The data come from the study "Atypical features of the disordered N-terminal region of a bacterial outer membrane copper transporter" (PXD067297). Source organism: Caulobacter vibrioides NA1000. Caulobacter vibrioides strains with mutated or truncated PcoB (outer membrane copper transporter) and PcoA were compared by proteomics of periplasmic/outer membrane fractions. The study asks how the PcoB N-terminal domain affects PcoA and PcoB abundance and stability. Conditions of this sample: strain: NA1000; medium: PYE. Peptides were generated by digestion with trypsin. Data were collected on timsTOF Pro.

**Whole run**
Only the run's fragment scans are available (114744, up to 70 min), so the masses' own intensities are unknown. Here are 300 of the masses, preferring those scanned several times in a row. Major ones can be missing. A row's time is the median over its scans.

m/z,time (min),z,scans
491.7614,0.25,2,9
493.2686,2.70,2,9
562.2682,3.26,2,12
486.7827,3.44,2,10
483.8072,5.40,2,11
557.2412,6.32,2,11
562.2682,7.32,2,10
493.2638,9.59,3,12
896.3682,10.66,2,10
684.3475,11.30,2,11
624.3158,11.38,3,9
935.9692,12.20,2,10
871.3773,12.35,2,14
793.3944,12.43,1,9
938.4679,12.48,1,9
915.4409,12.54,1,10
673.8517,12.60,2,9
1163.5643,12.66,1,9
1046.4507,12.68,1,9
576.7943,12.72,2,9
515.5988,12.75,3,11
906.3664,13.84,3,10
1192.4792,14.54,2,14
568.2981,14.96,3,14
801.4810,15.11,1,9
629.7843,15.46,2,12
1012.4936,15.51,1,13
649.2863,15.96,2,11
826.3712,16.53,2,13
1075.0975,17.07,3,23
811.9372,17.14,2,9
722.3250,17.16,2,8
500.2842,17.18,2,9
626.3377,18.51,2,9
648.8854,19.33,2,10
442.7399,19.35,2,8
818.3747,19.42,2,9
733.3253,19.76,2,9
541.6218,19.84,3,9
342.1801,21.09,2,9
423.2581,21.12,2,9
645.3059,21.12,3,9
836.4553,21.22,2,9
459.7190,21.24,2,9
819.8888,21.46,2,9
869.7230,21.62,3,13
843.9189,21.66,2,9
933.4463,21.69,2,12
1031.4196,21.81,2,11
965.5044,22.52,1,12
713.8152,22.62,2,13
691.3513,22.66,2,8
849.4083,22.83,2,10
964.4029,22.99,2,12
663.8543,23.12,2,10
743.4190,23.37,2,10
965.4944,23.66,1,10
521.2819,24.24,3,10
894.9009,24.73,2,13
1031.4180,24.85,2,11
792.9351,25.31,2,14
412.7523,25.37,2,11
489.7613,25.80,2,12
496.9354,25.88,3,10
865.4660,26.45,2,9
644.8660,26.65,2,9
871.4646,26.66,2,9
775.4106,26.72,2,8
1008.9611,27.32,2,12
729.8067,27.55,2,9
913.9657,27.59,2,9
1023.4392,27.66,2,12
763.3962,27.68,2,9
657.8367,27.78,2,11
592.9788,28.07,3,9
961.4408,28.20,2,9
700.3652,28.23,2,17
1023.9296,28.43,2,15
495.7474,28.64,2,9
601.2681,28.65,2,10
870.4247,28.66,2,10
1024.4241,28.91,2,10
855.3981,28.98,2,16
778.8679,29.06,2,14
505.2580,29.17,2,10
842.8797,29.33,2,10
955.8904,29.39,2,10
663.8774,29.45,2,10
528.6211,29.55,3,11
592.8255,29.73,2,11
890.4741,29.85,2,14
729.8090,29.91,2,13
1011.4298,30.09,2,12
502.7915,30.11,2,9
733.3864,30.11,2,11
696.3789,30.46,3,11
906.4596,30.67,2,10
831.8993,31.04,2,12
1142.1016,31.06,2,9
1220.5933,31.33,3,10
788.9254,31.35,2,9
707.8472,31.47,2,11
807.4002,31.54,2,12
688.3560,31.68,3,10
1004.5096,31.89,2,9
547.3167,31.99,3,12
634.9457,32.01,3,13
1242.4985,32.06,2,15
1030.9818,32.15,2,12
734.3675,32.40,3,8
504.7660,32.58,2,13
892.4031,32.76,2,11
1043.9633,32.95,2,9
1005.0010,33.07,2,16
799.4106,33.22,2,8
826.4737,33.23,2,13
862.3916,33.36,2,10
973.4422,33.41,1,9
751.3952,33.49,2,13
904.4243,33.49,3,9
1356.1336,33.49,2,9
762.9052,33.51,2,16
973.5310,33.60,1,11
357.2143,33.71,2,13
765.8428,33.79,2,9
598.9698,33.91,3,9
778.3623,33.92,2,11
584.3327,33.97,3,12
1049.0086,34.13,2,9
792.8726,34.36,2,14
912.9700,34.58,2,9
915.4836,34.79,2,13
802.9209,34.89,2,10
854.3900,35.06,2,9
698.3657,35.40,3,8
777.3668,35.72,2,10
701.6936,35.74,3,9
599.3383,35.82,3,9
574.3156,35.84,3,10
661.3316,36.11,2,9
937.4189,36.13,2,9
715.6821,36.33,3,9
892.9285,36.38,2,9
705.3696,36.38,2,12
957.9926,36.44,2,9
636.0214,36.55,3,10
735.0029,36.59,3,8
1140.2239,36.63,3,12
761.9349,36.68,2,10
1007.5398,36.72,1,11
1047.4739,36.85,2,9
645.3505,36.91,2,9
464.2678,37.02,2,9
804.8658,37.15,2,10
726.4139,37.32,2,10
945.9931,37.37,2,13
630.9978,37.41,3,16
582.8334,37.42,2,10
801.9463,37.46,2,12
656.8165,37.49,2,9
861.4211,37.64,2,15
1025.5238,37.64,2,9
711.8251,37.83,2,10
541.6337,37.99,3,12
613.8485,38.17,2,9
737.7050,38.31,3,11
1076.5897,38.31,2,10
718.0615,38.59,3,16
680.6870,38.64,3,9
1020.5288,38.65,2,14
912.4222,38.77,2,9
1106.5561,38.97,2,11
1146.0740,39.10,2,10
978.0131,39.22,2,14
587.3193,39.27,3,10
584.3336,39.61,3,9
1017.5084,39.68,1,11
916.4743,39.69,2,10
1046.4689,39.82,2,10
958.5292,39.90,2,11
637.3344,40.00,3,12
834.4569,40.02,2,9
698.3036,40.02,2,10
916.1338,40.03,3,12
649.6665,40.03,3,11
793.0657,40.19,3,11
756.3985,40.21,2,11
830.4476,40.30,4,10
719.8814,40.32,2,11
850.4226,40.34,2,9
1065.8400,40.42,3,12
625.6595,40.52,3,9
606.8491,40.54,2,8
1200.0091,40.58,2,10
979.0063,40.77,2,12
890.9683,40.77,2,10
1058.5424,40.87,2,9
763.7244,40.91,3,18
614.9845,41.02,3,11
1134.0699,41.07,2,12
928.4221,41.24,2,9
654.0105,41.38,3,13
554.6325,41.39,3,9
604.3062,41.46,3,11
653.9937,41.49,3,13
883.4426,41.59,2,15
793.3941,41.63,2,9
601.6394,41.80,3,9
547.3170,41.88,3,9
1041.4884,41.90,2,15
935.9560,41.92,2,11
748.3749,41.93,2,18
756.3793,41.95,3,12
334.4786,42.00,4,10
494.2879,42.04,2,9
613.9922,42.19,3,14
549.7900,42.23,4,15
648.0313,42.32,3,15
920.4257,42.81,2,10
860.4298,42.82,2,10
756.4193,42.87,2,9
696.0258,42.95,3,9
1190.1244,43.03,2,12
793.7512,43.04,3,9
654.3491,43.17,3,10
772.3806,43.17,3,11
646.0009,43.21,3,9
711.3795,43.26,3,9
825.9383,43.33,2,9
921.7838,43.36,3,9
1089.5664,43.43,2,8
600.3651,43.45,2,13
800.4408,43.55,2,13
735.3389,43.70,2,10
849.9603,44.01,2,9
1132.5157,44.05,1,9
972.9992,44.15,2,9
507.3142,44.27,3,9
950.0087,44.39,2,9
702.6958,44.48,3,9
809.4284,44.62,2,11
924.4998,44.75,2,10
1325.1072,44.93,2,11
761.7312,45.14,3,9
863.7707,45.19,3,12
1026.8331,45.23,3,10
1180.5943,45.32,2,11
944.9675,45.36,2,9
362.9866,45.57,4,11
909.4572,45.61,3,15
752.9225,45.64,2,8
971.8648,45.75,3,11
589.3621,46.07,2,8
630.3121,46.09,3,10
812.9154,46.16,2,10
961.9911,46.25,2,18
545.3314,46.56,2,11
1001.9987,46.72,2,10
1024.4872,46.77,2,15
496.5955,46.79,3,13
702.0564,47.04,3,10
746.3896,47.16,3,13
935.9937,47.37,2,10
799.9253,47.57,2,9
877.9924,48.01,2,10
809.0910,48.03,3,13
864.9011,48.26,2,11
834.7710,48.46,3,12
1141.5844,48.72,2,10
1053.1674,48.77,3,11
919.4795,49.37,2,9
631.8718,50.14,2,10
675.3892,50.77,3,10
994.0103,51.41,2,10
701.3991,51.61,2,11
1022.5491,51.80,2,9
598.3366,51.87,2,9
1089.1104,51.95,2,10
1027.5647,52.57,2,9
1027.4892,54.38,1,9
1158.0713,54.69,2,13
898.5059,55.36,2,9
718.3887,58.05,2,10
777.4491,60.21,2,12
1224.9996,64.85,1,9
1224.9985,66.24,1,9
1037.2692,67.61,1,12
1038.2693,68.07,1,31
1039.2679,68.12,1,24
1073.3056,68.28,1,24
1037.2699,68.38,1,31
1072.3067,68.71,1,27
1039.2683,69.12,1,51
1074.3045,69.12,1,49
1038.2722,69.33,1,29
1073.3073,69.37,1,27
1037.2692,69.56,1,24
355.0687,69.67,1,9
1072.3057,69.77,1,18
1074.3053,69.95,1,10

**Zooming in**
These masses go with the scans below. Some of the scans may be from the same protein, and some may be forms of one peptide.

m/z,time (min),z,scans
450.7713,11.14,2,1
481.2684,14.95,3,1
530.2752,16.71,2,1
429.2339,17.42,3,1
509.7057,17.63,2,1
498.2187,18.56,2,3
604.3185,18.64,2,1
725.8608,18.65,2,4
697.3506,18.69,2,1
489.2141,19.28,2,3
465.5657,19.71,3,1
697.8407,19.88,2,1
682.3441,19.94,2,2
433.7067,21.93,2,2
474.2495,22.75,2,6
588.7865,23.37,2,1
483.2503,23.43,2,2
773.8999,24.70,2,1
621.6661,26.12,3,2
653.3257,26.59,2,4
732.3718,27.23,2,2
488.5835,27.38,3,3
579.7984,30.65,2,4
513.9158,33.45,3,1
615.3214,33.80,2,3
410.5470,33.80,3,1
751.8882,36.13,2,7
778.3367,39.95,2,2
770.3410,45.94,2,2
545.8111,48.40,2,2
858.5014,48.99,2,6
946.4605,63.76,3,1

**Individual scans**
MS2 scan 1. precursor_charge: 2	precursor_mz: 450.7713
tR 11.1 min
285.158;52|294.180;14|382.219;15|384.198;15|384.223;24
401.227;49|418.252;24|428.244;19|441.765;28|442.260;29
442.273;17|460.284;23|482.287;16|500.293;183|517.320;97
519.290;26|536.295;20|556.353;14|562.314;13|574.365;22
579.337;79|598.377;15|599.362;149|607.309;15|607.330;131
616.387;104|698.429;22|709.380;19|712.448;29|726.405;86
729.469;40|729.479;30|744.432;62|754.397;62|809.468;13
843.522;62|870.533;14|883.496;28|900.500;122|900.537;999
Match: GNIVVSRR (confident, 99%)
Fragment matches:
285.158	b3
384.223	b4
401.227	y3-NH3
418.252	y3
441.765	parent-H2O++
442.260	parent-NH3++
500.293	y4-NH3
517.320	y4
598.377	y5-H2O
599.362	y5-NH3
616.387	y5
712.448	y6-NH3
729.469	y6
843.522	y7
900.537	parent
Another precursor seems to contribute: RPQPGAFK [z=2] - y2 294.180, b3 382.219, y5 519.290, b5 536.295, b6 607.330, b7 754.397

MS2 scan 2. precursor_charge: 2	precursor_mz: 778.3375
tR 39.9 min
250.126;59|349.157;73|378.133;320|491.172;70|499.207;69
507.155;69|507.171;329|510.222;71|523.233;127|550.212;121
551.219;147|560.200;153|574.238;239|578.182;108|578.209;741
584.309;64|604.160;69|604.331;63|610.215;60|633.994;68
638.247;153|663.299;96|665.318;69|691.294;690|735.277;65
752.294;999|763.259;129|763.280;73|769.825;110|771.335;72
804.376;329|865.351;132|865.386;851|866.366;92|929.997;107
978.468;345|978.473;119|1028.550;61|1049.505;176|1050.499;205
Match: DDFEALLNDSM[+15.9949]GGR (confident, 99%)
Fragment matches:
378.133	b3
507.171	b4
523.233	y5
550.212	a5
560.200	b5-H2O
578.209	b5
638.247	y6
663.299	y12++
691.294	b6
735.277	y7-NH3
752.294	y7
769.825	parent-NH3++
804.376	b7
865.386	y8
978.468	y9
1049.505	y10
1050.499	y10 iso1

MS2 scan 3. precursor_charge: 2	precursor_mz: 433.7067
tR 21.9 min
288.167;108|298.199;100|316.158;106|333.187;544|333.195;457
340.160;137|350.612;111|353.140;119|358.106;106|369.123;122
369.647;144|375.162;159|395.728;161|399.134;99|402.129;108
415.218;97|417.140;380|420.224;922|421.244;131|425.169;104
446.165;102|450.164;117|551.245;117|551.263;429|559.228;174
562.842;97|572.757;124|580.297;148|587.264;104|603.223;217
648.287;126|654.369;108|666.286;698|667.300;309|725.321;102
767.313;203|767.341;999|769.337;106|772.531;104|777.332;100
Match: VTDMSWK (confident, 99%)
Fragment matches:
333.195	y2
375.162	y6-H2O++
420.224	y3
551.263	y4
648.287	y5-H2O
666.286	y5
767.341	y6

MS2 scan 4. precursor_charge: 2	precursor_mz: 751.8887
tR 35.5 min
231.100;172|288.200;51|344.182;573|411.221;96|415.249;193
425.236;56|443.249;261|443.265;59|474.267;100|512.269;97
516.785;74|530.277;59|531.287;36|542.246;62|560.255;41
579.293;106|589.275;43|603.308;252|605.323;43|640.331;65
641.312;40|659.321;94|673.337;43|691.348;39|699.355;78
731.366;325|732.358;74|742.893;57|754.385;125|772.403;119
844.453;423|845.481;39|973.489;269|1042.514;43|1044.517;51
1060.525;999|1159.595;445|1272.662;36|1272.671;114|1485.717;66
Match: TELVSQ[+0.9840]LQEGEIR (confident, 99%)
Fragment matches:
231.100	b2
288.200	y2
344.182	b3
425.236	b4-H2O
443.249	b4
474.267	y4
512.269	b5-H2O
530.277	b5
603.308	y5
641.312	b6-H2O
659.321	b6
731.366	y6
742.893	parent-H2O++
754.385	b7-H2O
772.403	b7
844.453	y7
973.489	y8
1042.514	y9-H2O
1060.525	y9
1159.595	y10
1272.671	y11

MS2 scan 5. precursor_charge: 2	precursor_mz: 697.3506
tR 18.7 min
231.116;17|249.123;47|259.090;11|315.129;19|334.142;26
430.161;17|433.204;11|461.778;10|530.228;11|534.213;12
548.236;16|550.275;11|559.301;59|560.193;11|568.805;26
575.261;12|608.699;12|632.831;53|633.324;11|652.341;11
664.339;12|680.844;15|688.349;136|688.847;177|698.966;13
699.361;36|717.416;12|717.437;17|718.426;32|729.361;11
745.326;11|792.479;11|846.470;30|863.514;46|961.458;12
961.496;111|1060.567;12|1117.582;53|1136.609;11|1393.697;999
Match: EFGVDENGKATVK (confident, 99%)
Fragment matches:
249.123	a2
334.142	b3
433.204	b4
530.228	b5-H2O
548.236	b5
559.301	y11++
632.831	y12++
688.349	parent-H2O++
688.847	parent-NH3++
717.416	y7
846.470	y8
961.496	y9
1060.567	y10
1117.582	y11
1393.697	parent

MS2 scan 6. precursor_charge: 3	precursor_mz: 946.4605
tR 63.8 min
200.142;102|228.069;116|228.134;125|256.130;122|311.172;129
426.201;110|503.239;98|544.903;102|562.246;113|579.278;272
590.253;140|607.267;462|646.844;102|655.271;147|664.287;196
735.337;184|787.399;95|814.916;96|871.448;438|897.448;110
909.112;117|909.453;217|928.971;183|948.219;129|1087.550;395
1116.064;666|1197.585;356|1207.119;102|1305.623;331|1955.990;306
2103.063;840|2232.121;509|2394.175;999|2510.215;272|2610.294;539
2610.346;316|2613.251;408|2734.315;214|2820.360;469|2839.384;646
Match: NITDYGAFVDLGGIDGLLHVTDMSWK (fairly confident, 90%)
Fragment matches:
200.142	a2
228.134	b2
311.172	b3-H2O
426.201	b4-H2O
579.278	a5
590.253	b5-NH3
607.267	b5
664.287	b6
735.337	b7
814.916	y15++
871.448	y16++
928.971	y17++
1087.550	y20++
1116.064	y21++
1197.585	y22++
1305.623	y24++
1955.990	y18
2103.063	y19
2394.175	y22
2610.294	y24

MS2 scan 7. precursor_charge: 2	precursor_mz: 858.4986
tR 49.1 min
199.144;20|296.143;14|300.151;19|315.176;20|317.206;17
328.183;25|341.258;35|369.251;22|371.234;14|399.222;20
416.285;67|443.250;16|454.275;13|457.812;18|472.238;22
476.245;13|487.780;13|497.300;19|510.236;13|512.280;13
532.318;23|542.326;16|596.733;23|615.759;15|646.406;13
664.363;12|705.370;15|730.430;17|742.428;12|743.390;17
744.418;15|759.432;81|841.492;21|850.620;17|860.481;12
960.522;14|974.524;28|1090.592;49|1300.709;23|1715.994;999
Match: VVGIEKDFAIIDVGLK (tentative, 60%)
Fragment matches:
199.144	b2
369.251	b4
416.285	y4
759.432	y14++
1300.709	b12
1715.994	parent

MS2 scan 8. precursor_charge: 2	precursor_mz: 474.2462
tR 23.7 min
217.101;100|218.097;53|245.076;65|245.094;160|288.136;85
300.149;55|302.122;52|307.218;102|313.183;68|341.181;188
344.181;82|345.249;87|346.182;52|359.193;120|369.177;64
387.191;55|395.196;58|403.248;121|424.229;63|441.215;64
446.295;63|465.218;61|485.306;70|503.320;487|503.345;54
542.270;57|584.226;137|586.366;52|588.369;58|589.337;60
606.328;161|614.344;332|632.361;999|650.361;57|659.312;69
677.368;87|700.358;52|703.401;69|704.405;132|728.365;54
Match: D[-18.0106]FAEGTVVK (fairly confident, 90%)
Fragment matches:
217.101	a2
245.094	b2
288.136	a3
345.249	y3
387.191	internal EGTV
446.295	y4
485.306	y5-H2O
503.320	y5
614.344	y6-H2O
632.361	y6
703.401	y7

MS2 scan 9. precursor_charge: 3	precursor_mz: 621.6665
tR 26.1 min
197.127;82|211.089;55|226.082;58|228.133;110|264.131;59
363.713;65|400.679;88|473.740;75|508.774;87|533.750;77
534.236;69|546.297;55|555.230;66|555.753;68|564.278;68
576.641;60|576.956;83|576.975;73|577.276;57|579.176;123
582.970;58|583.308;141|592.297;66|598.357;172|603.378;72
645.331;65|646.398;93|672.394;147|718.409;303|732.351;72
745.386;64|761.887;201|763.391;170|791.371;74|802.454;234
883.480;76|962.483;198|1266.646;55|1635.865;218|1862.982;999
Match: VQLKEFGVDEN[+0.9840]GKATVK (fairly confident, 95%)
Fragment matches:
228.133	b2
508.774	b9++
598.357	b5
603.378	y6
718.409	y7
761.887	y14++
802.454	b7
962.483	y9
1635.865	y15
1862.982	parent

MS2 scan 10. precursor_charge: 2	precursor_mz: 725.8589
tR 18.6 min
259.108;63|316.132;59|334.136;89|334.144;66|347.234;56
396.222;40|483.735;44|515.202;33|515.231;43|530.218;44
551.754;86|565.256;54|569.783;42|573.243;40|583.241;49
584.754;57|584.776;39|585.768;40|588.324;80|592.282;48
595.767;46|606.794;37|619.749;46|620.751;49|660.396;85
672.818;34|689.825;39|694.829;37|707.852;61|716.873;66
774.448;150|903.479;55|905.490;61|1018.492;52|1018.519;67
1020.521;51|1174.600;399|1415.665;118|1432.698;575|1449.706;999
Against scan 5, this peptide measures about 57.02 Da heavier. The peaks in common include that scan's b3. Shifted by that mass: scan 5's y7 to 774.448, y8 to 903.479, y9 to 1018.519, y11 to 1174.600.
Match: EFGVDENGK[+57.0215]ATVK (leaning, 70%)
Fragment matches:
259.108	b2-H2O
316.132	b3-H2O
334.136	b3
347.234	y3
530.218	b5-H2O
660.396	y6
774.448	y7
903.479	y8
1018.519	y9
1174.600	y11

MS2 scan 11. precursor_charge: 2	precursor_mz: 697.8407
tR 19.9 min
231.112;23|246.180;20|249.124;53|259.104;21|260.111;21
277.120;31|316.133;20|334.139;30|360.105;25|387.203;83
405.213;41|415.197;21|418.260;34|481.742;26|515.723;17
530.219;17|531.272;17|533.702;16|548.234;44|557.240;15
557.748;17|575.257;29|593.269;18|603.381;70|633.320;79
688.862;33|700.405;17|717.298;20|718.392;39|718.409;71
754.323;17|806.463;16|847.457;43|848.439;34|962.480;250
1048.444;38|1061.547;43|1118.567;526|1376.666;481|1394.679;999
Against scan 5, the neutral mass is about 0.98 Da heavier. Recurring here: scan 5's b3 and b5. Moved by the same mass: that scan's y7 to 718.409, y8 to 847.457, y9 to 962.480, y10 to 1061.547, y11 to 1118.567.
Match: EFGVDEN[+0.9840]GKATVK (confident, 99%)
Fragment matches:
246.180	y2
249.124	a2
259.104	b2-H2O
277.120	b2
316.133	b3-H2O
334.139	b3
360.105	internal DEN[+0.9840]
415.197	b4-H2O
418.260	y4
481.742	y9++
515.723	b10-H2O++
530.219	b5-H2O
531.272	y10++
548.234	b5
575.257	b11++
603.381	y6
633.320	y12++
700.405	y7-H2O
718.409	y7
847.457	y8
962.480	y9
1048.444	b10
1061.547	y10
1118.567	y11
1394.679	parent

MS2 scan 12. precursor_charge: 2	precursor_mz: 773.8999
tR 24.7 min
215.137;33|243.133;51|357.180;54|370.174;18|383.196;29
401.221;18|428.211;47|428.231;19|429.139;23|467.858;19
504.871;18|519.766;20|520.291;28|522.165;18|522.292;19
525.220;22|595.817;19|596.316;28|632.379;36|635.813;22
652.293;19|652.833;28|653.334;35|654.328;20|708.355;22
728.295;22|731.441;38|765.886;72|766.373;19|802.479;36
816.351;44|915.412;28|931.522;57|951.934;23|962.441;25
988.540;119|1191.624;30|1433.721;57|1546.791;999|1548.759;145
Match: LENAMGEAVISREK (confident, 99%)
Fragment matches:
215.137	a2
243.133	b2
357.180	b3
428.211	b4
595.817	y11++
632.379	y5
652.833	y12++
653.334	y12++ iso1
708.355	y13-H2O++
728.295	b7-NH3
731.441	y6
802.479	y7
816.351	b8
915.412	b9
931.522	y8
988.540	y9
1433.721	y13
1546.791	parent

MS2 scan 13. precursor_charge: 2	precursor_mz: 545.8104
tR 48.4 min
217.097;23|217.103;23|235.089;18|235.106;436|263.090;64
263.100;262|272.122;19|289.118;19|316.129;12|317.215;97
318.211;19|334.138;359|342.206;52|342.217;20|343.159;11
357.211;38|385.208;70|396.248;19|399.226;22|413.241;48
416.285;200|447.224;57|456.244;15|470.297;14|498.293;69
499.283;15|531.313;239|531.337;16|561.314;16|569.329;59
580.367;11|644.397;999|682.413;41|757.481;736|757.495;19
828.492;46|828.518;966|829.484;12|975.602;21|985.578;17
Match: DFAIIDVGLK (confident, 99%)
Fragment matches:
235.106	a2
263.100	b2
272.122	internal DVG
316.129	b3-H2O
317.215	y3
334.138	b3
385.208	internal IDVG
413.241	internal AIID
416.285	y4
447.224	b4
531.313	y5
644.397	y6
757.481	y7
828.518	y8

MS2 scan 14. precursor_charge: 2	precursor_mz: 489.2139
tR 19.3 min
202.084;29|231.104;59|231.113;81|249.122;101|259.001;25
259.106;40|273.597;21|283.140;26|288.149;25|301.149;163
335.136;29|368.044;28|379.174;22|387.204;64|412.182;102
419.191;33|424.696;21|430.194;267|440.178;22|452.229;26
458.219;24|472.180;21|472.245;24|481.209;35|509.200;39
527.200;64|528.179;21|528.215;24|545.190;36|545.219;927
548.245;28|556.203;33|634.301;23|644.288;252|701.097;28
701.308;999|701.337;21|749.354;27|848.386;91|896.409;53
Compared with scan 5, this peptide measures about 416.27 Da lighter. Shared peaks include scan 5's b5. Moved by the same mass: scan 5's y7 to 301.149 (y3 here), y8 to 430.194 (y4 here), y9 to 545.219 (y5 here), y10 to 644.288 (y6 here), y11 to 701.308 (y7 here).
Match: EFGVDEN[-17.0265]GK (leaning, 75%)
Fragment matches:
249.122	a2
259.106	b2-H2O
283.140	y3-H2O
301.149	y3
412.182	y4-H2O
419.191	internal FGVD
424.696	y8++
430.194	y4
527.200	y5-H2O
545.219	y5
548.245	b5
644.288	y6
701.308	y7
848.386	y8

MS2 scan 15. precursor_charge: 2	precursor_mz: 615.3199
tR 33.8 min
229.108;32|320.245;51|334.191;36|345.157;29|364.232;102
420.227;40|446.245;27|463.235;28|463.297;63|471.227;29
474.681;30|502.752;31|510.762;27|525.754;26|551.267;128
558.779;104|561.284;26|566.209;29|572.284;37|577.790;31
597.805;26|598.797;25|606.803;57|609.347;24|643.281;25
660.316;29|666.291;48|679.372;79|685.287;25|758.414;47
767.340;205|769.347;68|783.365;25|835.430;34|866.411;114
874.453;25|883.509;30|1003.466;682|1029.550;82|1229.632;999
Compared with scan 3, the neutral mass is about 363.23 Da heavier. Recurring here: that scan's y3, y4, y5 and y6.
Match: LLHVTDMSWK (confident, 99%)
Fragment matches:
364.232	b3
420.227	y3
463.297	b4
551.267	y4
558.779	y9++
606.803	parent-NH3++
666.291	y5
679.372	b6
767.340	y6
866.411	y7
1003.466	y8
1229.632	parent

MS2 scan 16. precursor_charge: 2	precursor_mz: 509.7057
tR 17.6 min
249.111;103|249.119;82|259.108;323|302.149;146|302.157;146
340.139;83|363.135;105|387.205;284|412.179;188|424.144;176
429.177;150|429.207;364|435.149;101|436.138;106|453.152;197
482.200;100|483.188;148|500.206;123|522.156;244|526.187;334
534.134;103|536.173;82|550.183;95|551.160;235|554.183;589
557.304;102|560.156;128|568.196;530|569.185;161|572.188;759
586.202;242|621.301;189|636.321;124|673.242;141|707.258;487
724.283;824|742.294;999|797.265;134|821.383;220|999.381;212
Match: EFGVDENGK, carrying an aluminium ion in place of three protons (+23.958 Da) at an undetermined site (tentative, 40%)
Fragment matches:
249.119	a2
259.108	b2-H2O
363.135	y7-NH3++
429.207	y4-H2O
554.183	b5-H2O
568.196	y5-H2O
569.185	y5-NH3
572.188	b5
586.202	y5
724.283	y7-H2O
742.294	y7
797.265	b7-H2O

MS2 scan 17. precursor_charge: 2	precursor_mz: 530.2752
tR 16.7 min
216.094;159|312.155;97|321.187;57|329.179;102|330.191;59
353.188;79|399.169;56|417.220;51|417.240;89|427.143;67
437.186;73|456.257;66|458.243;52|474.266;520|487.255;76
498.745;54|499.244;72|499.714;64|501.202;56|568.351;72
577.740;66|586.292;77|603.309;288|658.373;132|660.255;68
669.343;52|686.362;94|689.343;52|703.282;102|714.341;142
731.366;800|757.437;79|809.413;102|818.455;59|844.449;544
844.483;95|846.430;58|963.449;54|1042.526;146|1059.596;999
Relative to scan 4, the neutral mass is about 443.23 Da lighter. Recurring here: scan 4's y4, y5, y6 and y7. Moved by the same mass: scan 4's b6 to 216.094 (b2 here), b7 to 329.179 (b3 here).
Match: SQLQEGEIR (confident, 99%)
Fragment matches:
216.094	b2
312.155	b3-NH3
329.179	b3
417.240	y3
456.257	y4-H2O
474.266	y4
586.292	b5
603.309	y5
714.341	y6-NH3
731.366	y6
844.449	y7

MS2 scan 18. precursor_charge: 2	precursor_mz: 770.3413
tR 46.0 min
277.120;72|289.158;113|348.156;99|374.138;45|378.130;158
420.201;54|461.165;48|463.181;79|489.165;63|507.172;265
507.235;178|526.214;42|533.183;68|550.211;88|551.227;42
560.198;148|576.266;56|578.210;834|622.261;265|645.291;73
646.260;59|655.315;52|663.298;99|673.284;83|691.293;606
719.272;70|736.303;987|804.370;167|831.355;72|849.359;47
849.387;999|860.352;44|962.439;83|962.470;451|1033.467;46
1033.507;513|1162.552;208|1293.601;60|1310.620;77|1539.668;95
Compared with scan 2, this peptide measures about 15.99 Da lighter. The peaks in common include scan 2's b3, b4, b5, b6 and b7. Moved by the same mass: that scan's y5 to 507.235, y6 to 622.261, y7 to 736.303, y8 to 849.387, y9 to 962.470.
Match: DDFEALLNDSMGGR (confident, 99%)
Fragment matches:
277.120	internal FE
289.158	y3
348.156	internal FEA
378.130	b3
420.201	y4
463.181	internal DFEA
489.165	b4-H2O
507.172	b4
507.235	y5
550.211	a5
560.198	b5-H2O
578.210	b5
622.261	y6
655.315	y12++
663.298	a6
673.284	b6-H2O
691.293	b6
719.272	y7-NH3
736.303	y7
804.370	b7
849.387	y8
962.470	y9
1033.507	y10
1162.552	y11
1539.668	parent

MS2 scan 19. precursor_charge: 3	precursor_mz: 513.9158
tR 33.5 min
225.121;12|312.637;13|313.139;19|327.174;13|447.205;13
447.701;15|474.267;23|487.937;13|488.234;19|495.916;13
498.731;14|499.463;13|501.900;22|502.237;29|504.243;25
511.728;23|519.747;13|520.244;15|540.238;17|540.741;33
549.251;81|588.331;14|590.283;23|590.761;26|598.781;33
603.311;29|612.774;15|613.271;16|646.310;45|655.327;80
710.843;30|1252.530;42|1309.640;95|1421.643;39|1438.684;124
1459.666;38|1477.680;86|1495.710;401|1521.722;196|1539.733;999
Match: TELVSQLQEGEIR with a calcium ion in place of two protons (+37.947 Da); the site is not settled (fairly confident, 90%)
Fragment matches:
474.267	y4
540.238	y9-H2O++
540.741	y9-NH3++
549.251	y9++
598.781	y10++
655.327	y11++
710.843	y12-H2O++
1252.530	b11
1309.640	y11
1421.643	y12-NH3
1438.684	y12
1539.733	parent

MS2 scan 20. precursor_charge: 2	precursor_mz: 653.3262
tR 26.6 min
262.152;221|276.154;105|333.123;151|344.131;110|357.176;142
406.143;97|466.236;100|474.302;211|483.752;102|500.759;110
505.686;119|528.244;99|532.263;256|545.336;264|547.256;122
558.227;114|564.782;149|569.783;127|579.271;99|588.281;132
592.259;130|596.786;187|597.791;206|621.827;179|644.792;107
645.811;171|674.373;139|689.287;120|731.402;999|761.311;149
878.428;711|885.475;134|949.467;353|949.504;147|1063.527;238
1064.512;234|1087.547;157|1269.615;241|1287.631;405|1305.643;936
Match: LENAM[+15.9949]GEAVISR (confident, 99%)
Fragment matches:
262.152	y2
333.123	internal NAM[+15.9949]
357.176	b3
466.236	y9-H2O++
474.302	y4
532.263	y10++
545.336	y5
558.227	b5-NH3
564.782	y11-CH4SO++
588.281	y11-NH3++
596.786	y11++
674.373	y6
731.402	y7
761.311	b7
878.428	y8
885.475	y9-CH4SO
949.467	y9
1063.527	y10
1305.643	parent

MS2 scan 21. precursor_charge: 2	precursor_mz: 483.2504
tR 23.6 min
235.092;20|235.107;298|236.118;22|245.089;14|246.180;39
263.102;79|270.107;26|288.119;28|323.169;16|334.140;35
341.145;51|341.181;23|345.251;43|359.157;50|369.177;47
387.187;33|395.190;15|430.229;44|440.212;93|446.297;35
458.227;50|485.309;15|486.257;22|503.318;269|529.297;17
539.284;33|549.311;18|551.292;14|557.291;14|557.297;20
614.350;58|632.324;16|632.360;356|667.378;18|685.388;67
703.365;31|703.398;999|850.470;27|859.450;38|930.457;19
Compared with scan 8, this peptide measures about 18.01 Da heavier. The peaks in common include that scan's y3, y4, y5, y6 and y7. Moved by the same mass: scan 8's b2 to 263.102.
Match: DFAEGTVVK (confident, 99%)
Fragment matches:
235.107	a2
245.089	b2-H2O
246.180	y2
263.102	b2
270.107	internal EGT-H2O
288.119	internal EGT
334.140	b3
345.251	y3
359.157	internal AEGT
387.187	internal EGTV
446.297	y4
485.309	y5-H2O
503.318	y5
614.350	y6-H2O
632.360	y6
685.388	y7-H2O
703.398	y7
850.470	y8

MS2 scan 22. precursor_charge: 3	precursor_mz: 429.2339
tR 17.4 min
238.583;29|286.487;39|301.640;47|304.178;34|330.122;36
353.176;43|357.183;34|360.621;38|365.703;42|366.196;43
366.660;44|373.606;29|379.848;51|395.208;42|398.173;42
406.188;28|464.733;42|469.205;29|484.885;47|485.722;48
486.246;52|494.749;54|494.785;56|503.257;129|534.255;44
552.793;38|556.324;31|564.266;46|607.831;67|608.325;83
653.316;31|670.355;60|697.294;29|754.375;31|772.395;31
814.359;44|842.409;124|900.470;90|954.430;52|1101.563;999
Match: AILEEARAEQR (confident, 99%)
Fragment matches:
357.183	y6-NH3++
365.703	y6++
494.749	y8++
503.257	y4
607.831	y10++
842.409	y7-NH3
1101.563	y9

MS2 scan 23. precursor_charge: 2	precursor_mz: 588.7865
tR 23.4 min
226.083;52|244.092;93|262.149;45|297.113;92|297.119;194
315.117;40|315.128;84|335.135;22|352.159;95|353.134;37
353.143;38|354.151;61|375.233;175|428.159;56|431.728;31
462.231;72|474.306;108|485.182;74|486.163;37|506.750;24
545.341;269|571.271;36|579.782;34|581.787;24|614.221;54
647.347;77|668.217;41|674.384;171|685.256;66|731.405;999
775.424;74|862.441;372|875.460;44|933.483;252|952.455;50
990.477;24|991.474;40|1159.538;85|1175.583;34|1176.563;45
Against scan 20, the neutral mass is about 129.08 Da lighter. The peaks in common include that scan's y2, y4, y5, y6 and y7.
Match: ENAMGEAVISR (confident, 99%)
Fragment matches:
226.083	b2-H2O
244.092	b2
262.149	y2
297.119	b3-H2O
315.128	b3
375.233	y3
428.159	b4-H2O
431.728	y8++
474.306	y4
485.182	b5-H2O
486.163	b5-NH3
545.341	y5
579.782	parent-H2O++
614.221	b6-H2O
674.384	y6
685.256	b7-H2O
731.405	y7
862.441	y8
933.483	y9
1176.563	parent

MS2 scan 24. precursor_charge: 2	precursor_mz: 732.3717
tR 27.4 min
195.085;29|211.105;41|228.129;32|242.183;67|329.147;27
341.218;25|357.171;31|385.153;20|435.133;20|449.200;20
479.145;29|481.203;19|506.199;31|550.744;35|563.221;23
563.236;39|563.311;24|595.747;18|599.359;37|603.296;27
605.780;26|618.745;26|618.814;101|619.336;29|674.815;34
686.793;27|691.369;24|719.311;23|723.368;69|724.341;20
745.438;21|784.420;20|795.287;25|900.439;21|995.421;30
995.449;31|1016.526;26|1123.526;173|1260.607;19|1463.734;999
Match: VQLKEFGVDEN[+0.9840]GK (tentative, 45%)
Fragment matches:
211.105	b2-NH3
341.218	b3
563.236	y5
618.814	y11++
719.311	y7
723.368	parent-H2O++
745.438	b6
784.420	b7-H2O
995.421	y9
1016.526	b9
1123.526	y10
1260.607	b11
1463.734	parent

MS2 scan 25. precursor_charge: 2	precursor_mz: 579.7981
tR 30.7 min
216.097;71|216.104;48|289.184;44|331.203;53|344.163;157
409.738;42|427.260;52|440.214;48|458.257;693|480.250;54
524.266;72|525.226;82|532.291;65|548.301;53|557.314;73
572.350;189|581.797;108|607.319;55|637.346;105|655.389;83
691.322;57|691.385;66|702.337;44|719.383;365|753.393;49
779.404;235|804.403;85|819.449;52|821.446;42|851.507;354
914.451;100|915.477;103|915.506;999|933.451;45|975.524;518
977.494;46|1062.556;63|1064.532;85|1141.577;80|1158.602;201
Match: NEPVM[+15.9949]GAIVGR (confident, 99%)
Fragment matches:
216.097	a2
344.163	internal PVM[+15.9949]
440.214	b4
458.257	y9++
572.350	y6
655.389	y7-CH4SO
719.383	y7
851.507	y9-CH4SO
915.506	y9

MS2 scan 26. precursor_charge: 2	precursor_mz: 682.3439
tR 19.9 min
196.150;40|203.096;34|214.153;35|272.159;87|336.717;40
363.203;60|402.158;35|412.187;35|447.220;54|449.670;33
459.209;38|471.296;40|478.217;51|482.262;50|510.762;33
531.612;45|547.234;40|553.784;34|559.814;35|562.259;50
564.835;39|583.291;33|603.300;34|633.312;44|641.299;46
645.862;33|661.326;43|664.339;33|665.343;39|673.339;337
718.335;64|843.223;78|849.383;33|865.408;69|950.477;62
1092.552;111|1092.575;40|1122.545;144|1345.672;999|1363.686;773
Match: QLKEFGVDENGK (fairly confident, 90%)
Fragment matches:
214.153	a2
447.220	y4
482.262	b4-NH3
673.339	parent-H2O++
718.335	y7
865.408	y8
1122.545	y10
1363.686	parent

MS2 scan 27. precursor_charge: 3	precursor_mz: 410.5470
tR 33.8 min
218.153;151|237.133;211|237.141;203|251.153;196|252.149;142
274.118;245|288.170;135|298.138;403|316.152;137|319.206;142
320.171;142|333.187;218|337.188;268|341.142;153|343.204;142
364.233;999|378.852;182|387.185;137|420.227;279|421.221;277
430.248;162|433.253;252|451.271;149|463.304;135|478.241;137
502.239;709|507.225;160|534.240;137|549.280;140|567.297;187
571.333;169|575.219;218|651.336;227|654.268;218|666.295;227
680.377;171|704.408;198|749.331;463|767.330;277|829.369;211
The same neutral mass as scan 15, in a different charge state and at about the same time. The peaks in common include that scan's b3, b4, y3, y5 and y6.
Match: LLHVTDMSWK (confident, 98%)
Fragment matches:
298.138	internal VTD-H2O
316.152	internal VTD
333.187	y2
364.233	b3
420.227	y3
451.271	internal LHVT
463.304	b4
502.239	y8++
534.240	y4-NH3
666.295	y5
749.331	y6-H2O
767.330	y6

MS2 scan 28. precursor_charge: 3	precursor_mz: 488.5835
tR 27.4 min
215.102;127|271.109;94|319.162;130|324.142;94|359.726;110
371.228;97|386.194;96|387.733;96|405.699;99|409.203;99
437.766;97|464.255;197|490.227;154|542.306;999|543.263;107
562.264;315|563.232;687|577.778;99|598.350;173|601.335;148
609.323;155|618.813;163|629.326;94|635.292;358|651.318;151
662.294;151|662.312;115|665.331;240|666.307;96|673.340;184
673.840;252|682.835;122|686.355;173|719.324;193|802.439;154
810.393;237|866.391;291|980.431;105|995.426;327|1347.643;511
Against scan 9, the neutral mass is about 399.25 Da lighter. The peaks in common include scan 9's b5 and b7. Shifted by that mass, divided by the ion's charge: that scan's y7 to 319.162 (y3 here), y9 to 563.232 (y5 here), y14++ to 562.264 (y10++ here).
Match: VQLKEFGVDEN[+0.9840]GK (fairly confident, 95%)
Fragment matches:
215.102	internal VD
319.162	y3
371.228	internal LKE
562.264	y10++
563.232	y5
598.350	b5
618.813	y11++
662.294	y6
673.840	y12-H2O++
682.835	y12++
719.324	y7
802.439	b7
866.391	y8
995.426	y9
1347.643	y12-NH3

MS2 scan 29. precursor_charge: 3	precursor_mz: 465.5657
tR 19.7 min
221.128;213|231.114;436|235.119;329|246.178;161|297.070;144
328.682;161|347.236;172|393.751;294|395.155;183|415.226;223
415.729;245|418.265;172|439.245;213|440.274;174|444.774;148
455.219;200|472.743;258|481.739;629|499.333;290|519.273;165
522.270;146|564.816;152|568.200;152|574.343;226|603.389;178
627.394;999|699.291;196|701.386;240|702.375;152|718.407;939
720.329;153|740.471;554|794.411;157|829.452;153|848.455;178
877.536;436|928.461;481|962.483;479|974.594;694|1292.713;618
Same neutral mass as scan 11, in a different charge state and at about the same time. Shared peaks include scan 11's y2, y4, y6, y7, y9 and y9++.
Match: EFGVDEN[+0.9840]GKATVK (leaning, 75%)
Fragment matches:
246.178	y2
415.226	y8-H2O++
418.265	y4
472.743	y9-H2O++
481.739	y9++
522.270	y10-H2O++
603.389	y6
701.386	y7-NH3
718.407	y7
829.452	y8-H2O
962.483	y9

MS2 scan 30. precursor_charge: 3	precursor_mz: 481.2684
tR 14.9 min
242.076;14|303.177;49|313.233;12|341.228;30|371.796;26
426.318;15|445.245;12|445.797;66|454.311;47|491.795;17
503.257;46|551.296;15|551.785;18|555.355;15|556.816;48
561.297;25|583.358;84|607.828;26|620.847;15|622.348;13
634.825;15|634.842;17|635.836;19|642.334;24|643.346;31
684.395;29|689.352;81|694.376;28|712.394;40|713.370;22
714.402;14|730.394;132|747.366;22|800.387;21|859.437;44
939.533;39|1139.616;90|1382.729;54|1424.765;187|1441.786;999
Match: RAILEEARAEQR (confident, 99%)
Fragment matches:
303.177	y2
313.233	a3
341.228	b3
426.318	a4
454.311	b4
503.257	y4
583.358	b5
607.828	y10++
642.334	y5-NH3
643.346	y11++
712.394	b6
713.370	y6-NH3
730.394	y6
859.437	y7
939.533	b8
1139.616	b10
1441.786	parent

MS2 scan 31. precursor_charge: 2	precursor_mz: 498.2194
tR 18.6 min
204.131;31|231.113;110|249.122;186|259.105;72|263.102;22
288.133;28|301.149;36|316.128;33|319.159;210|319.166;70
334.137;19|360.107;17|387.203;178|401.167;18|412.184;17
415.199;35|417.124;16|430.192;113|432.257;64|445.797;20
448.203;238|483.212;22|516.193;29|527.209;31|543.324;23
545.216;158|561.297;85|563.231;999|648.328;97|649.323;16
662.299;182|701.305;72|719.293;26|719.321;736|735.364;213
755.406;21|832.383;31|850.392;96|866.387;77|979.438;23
Against scan 11, this peptide measures about 399.24 Da lighter. Recurring here: that scan's b3. Shifted by that mass: scan 11's y7 to 319.159 (y3 here), y8 to 448.203 (y4 here), y9 to 563.231 (y5 here), y10 to 662.299 (y6 here), y11 to 719.321 (y7 here).
Match: EFGVDEN[+0.9840]GK (confident, 98%)
Fragment matches:
204.131	y2
249.122	a2
259.105	b2-H2O
301.149	y3-H2O
316.128	b3-H2O
319.159	y3
334.137	b3
401.167	internal GVDE
415.199	b4-H2O
417.124	internal DEN[+0.9840]G
430.192	y4-H2O
448.203	y4
545.216	y5-H2O
563.231	y5
662.299	y6
701.305	y7-H2O
719.321	y7
866.387	y8

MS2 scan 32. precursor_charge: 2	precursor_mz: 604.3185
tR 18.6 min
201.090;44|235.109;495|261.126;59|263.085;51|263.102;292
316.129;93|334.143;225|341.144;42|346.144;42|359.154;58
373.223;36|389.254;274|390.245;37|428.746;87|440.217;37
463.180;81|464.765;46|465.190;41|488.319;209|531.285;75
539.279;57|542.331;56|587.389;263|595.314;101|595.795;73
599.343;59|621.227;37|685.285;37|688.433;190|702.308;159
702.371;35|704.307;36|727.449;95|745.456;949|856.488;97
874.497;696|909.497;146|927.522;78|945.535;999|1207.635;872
Compared with scan 21, this peptide measures about 242.14 Da heavier. Shared peaks include that scan's b2 and b3. Moved by the same mass: scan 21's y2 to 488.319 (y4 here), y3 to 587.389 (y5 here), y4 to 688.433 (y6 here), y5 to 745.456 (y7 here), y6 to 874.497 (y8 here).
Match: DFAEGTVVK[+57.0215]GK (leaning, 65%); or DFAEGTVVKGK[+57.0215] (doubtful, 5%)
These differ only in where the modification sits.
Fragment matches, assuming the first:
235.109	a2
263.102	b2
316.129	b3-H2O
334.143	b3
359.154	internal AEGT
389.254	y3
428.746	y8-H2O++
463.180	b4
488.319	y4
587.389	y5
595.314	parent-H2O++
688.433	y6
702.308	b7-H2O
727.449	y7-H2O
745.456	y7
856.488	y8-H2O
874.497	y8
927.522	y9-H2O
945.535	y9
1207.635	parent

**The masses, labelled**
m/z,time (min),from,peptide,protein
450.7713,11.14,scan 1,GNIVVSRR,30S ribosomal protein S1 (A0A0H3CCW5)
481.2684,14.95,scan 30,RAILEEARAEQR,30S ribosomal protein S1 (A0A0H3CCW5)
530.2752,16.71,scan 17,SQLQEGEIR,30S ribosomal protein S1 (A0A0H3CCW5)
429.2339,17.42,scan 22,AILEEARAEQR,30S ribosomal protein S1 (A0A0H3CCW5)
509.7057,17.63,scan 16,EFGVDENGK with an aluminium ion in place of three protons (+23.958 Da); the site is not settled (only a guess),"30S ribosomal protein S1 (A0A0H3CCW5), if the peptide is right"
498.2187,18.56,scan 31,EFGVDEN[+0.9840]GK,30S ribosomal protein S1 (A0A0H3CCW5)
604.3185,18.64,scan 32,DFAEGTVVK[+57.0215]GK (uncertain),"30S ribosomal protein S1 (A0A0H3CCW5), if the peptide is right"
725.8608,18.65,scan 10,EFGVDENGK[+57.0215]ATVK (uncertain),"30S ribosomal protein S1 (A0A0H3CCW5), if the peptide is right"
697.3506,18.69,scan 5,EFGVDENGKATVK,30S ribosomal protein S1 (A0A0H3CCW5)
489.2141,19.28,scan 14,EFGVDEN[-17.0265]GK (uncertain),"30S ribosomal protein S1 (A0A0H3CCW5), if the peptide is right"
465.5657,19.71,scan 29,EFGVDEN[+0.9840]GKATVK (uncertain),"30S ribosomal protein S1 (A0A0H3CCW5), if the peptide is right"
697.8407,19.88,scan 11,EFGVDEN[+0.9840]GKATVK,30S ribosomal protein S1 (A0A0H3CCW5)
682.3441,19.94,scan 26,QLKEFGVDENGK,30S ribosomal protein S1 (A0A0H3CCW5)
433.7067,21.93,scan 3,VTDMSWK,30S ribosomal protein S1 (A0A0H3CCW5)
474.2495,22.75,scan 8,D[-18.0106]FAEGTVVK,30S ribosomal protein S1 (A0A0H3CCW5)
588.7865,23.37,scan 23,ENAMGEAVISR,30S ribosomal protein S1 (A0A0H3CCW5)
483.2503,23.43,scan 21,DFAEGTVVK,30S ribosomal protein S1 (A0A0H3CCW5)
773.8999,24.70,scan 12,LENAMGEAVISREK,30S ribosomal protein S1 (A0A0H3CCW5)
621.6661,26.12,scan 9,VQLKEFGVDEN[+0.9840]GKATVK,30S ribosomal protein S1 (A0A0H3CCW5)
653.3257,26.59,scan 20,LENAM[+15.9949]GEAVISR,30S ribosomal protein S1 (A0A0H3CCW5)
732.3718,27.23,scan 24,VQLKEFGVDEN[+0.9840]GK (only a guess),"30S ribosomal protein S1 (A0A0H3CCW5), if the peptide is right"
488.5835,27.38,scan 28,VQLKEFGVDEN[+0.9840]GK,30S ribosomal protein S1 (A0A0H3CCW5)
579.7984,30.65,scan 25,NEPVM[+15.9949]GAIVGR,30S ribosomal protein S1 (A0A0H3CCW5)
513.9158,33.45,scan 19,TELVSQLQEGEIR with a calcium ion in place of two protons (+37.947 Da); the site is not settled,30S ribosomal protein S1 (A0A0H3CCW5)
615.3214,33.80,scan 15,LLHVTDMSWK,30S ribosomal protein S1 (A0A0H3CCW5)
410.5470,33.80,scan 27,LLHVTDMSWK,30S ribosomal protein S1 (A0A0H3CCW5)
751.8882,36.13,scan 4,TELVSQ[+0.9840]LQEGEIR,30S ribosomal protein S1 (A0A0H3CCW5)
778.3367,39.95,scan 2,DDFEALLNDSM[+15.9949]GGR,30S ribosomal protein S1 (A0A0H3CCW5)
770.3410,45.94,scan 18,DDFEALLNDSMGGR,30S ribosomal protein S1 (A0A0H3CCW5)
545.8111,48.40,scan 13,DFAIIDVGLK,30S ribosomal protein S1 (A0A0H3CCW5)
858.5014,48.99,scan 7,VVGIEKDFAIIDVGLK (uncertain),"30S ribosomal protein S1 (A0A0H3CCW5), if the peptide is right"
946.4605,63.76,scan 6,NITDYGAFVDLGGIDGLLHVTDMSWK,30S ribosomal protein S1 (A0A0H3CCW5)

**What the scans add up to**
- Scans 1, 2, 3, 4, 5, 6, 8, 9, 11, 12, 13, 15, 17, 18, 19, 20, 21, 22, 23, 25, 26, 27, 28, 30 and 31: 20 peptides of 30S ribosomal protein S1 (CCNA_03702, A0A0H3CCW5). These scans cover residues 12-34, 43-52, 57-73, 85-98, 115-125, 174-205 and 211-236 of its 569 residues. Scans 7, 10, 14, 16, 24, 29 and 32 may belong here too.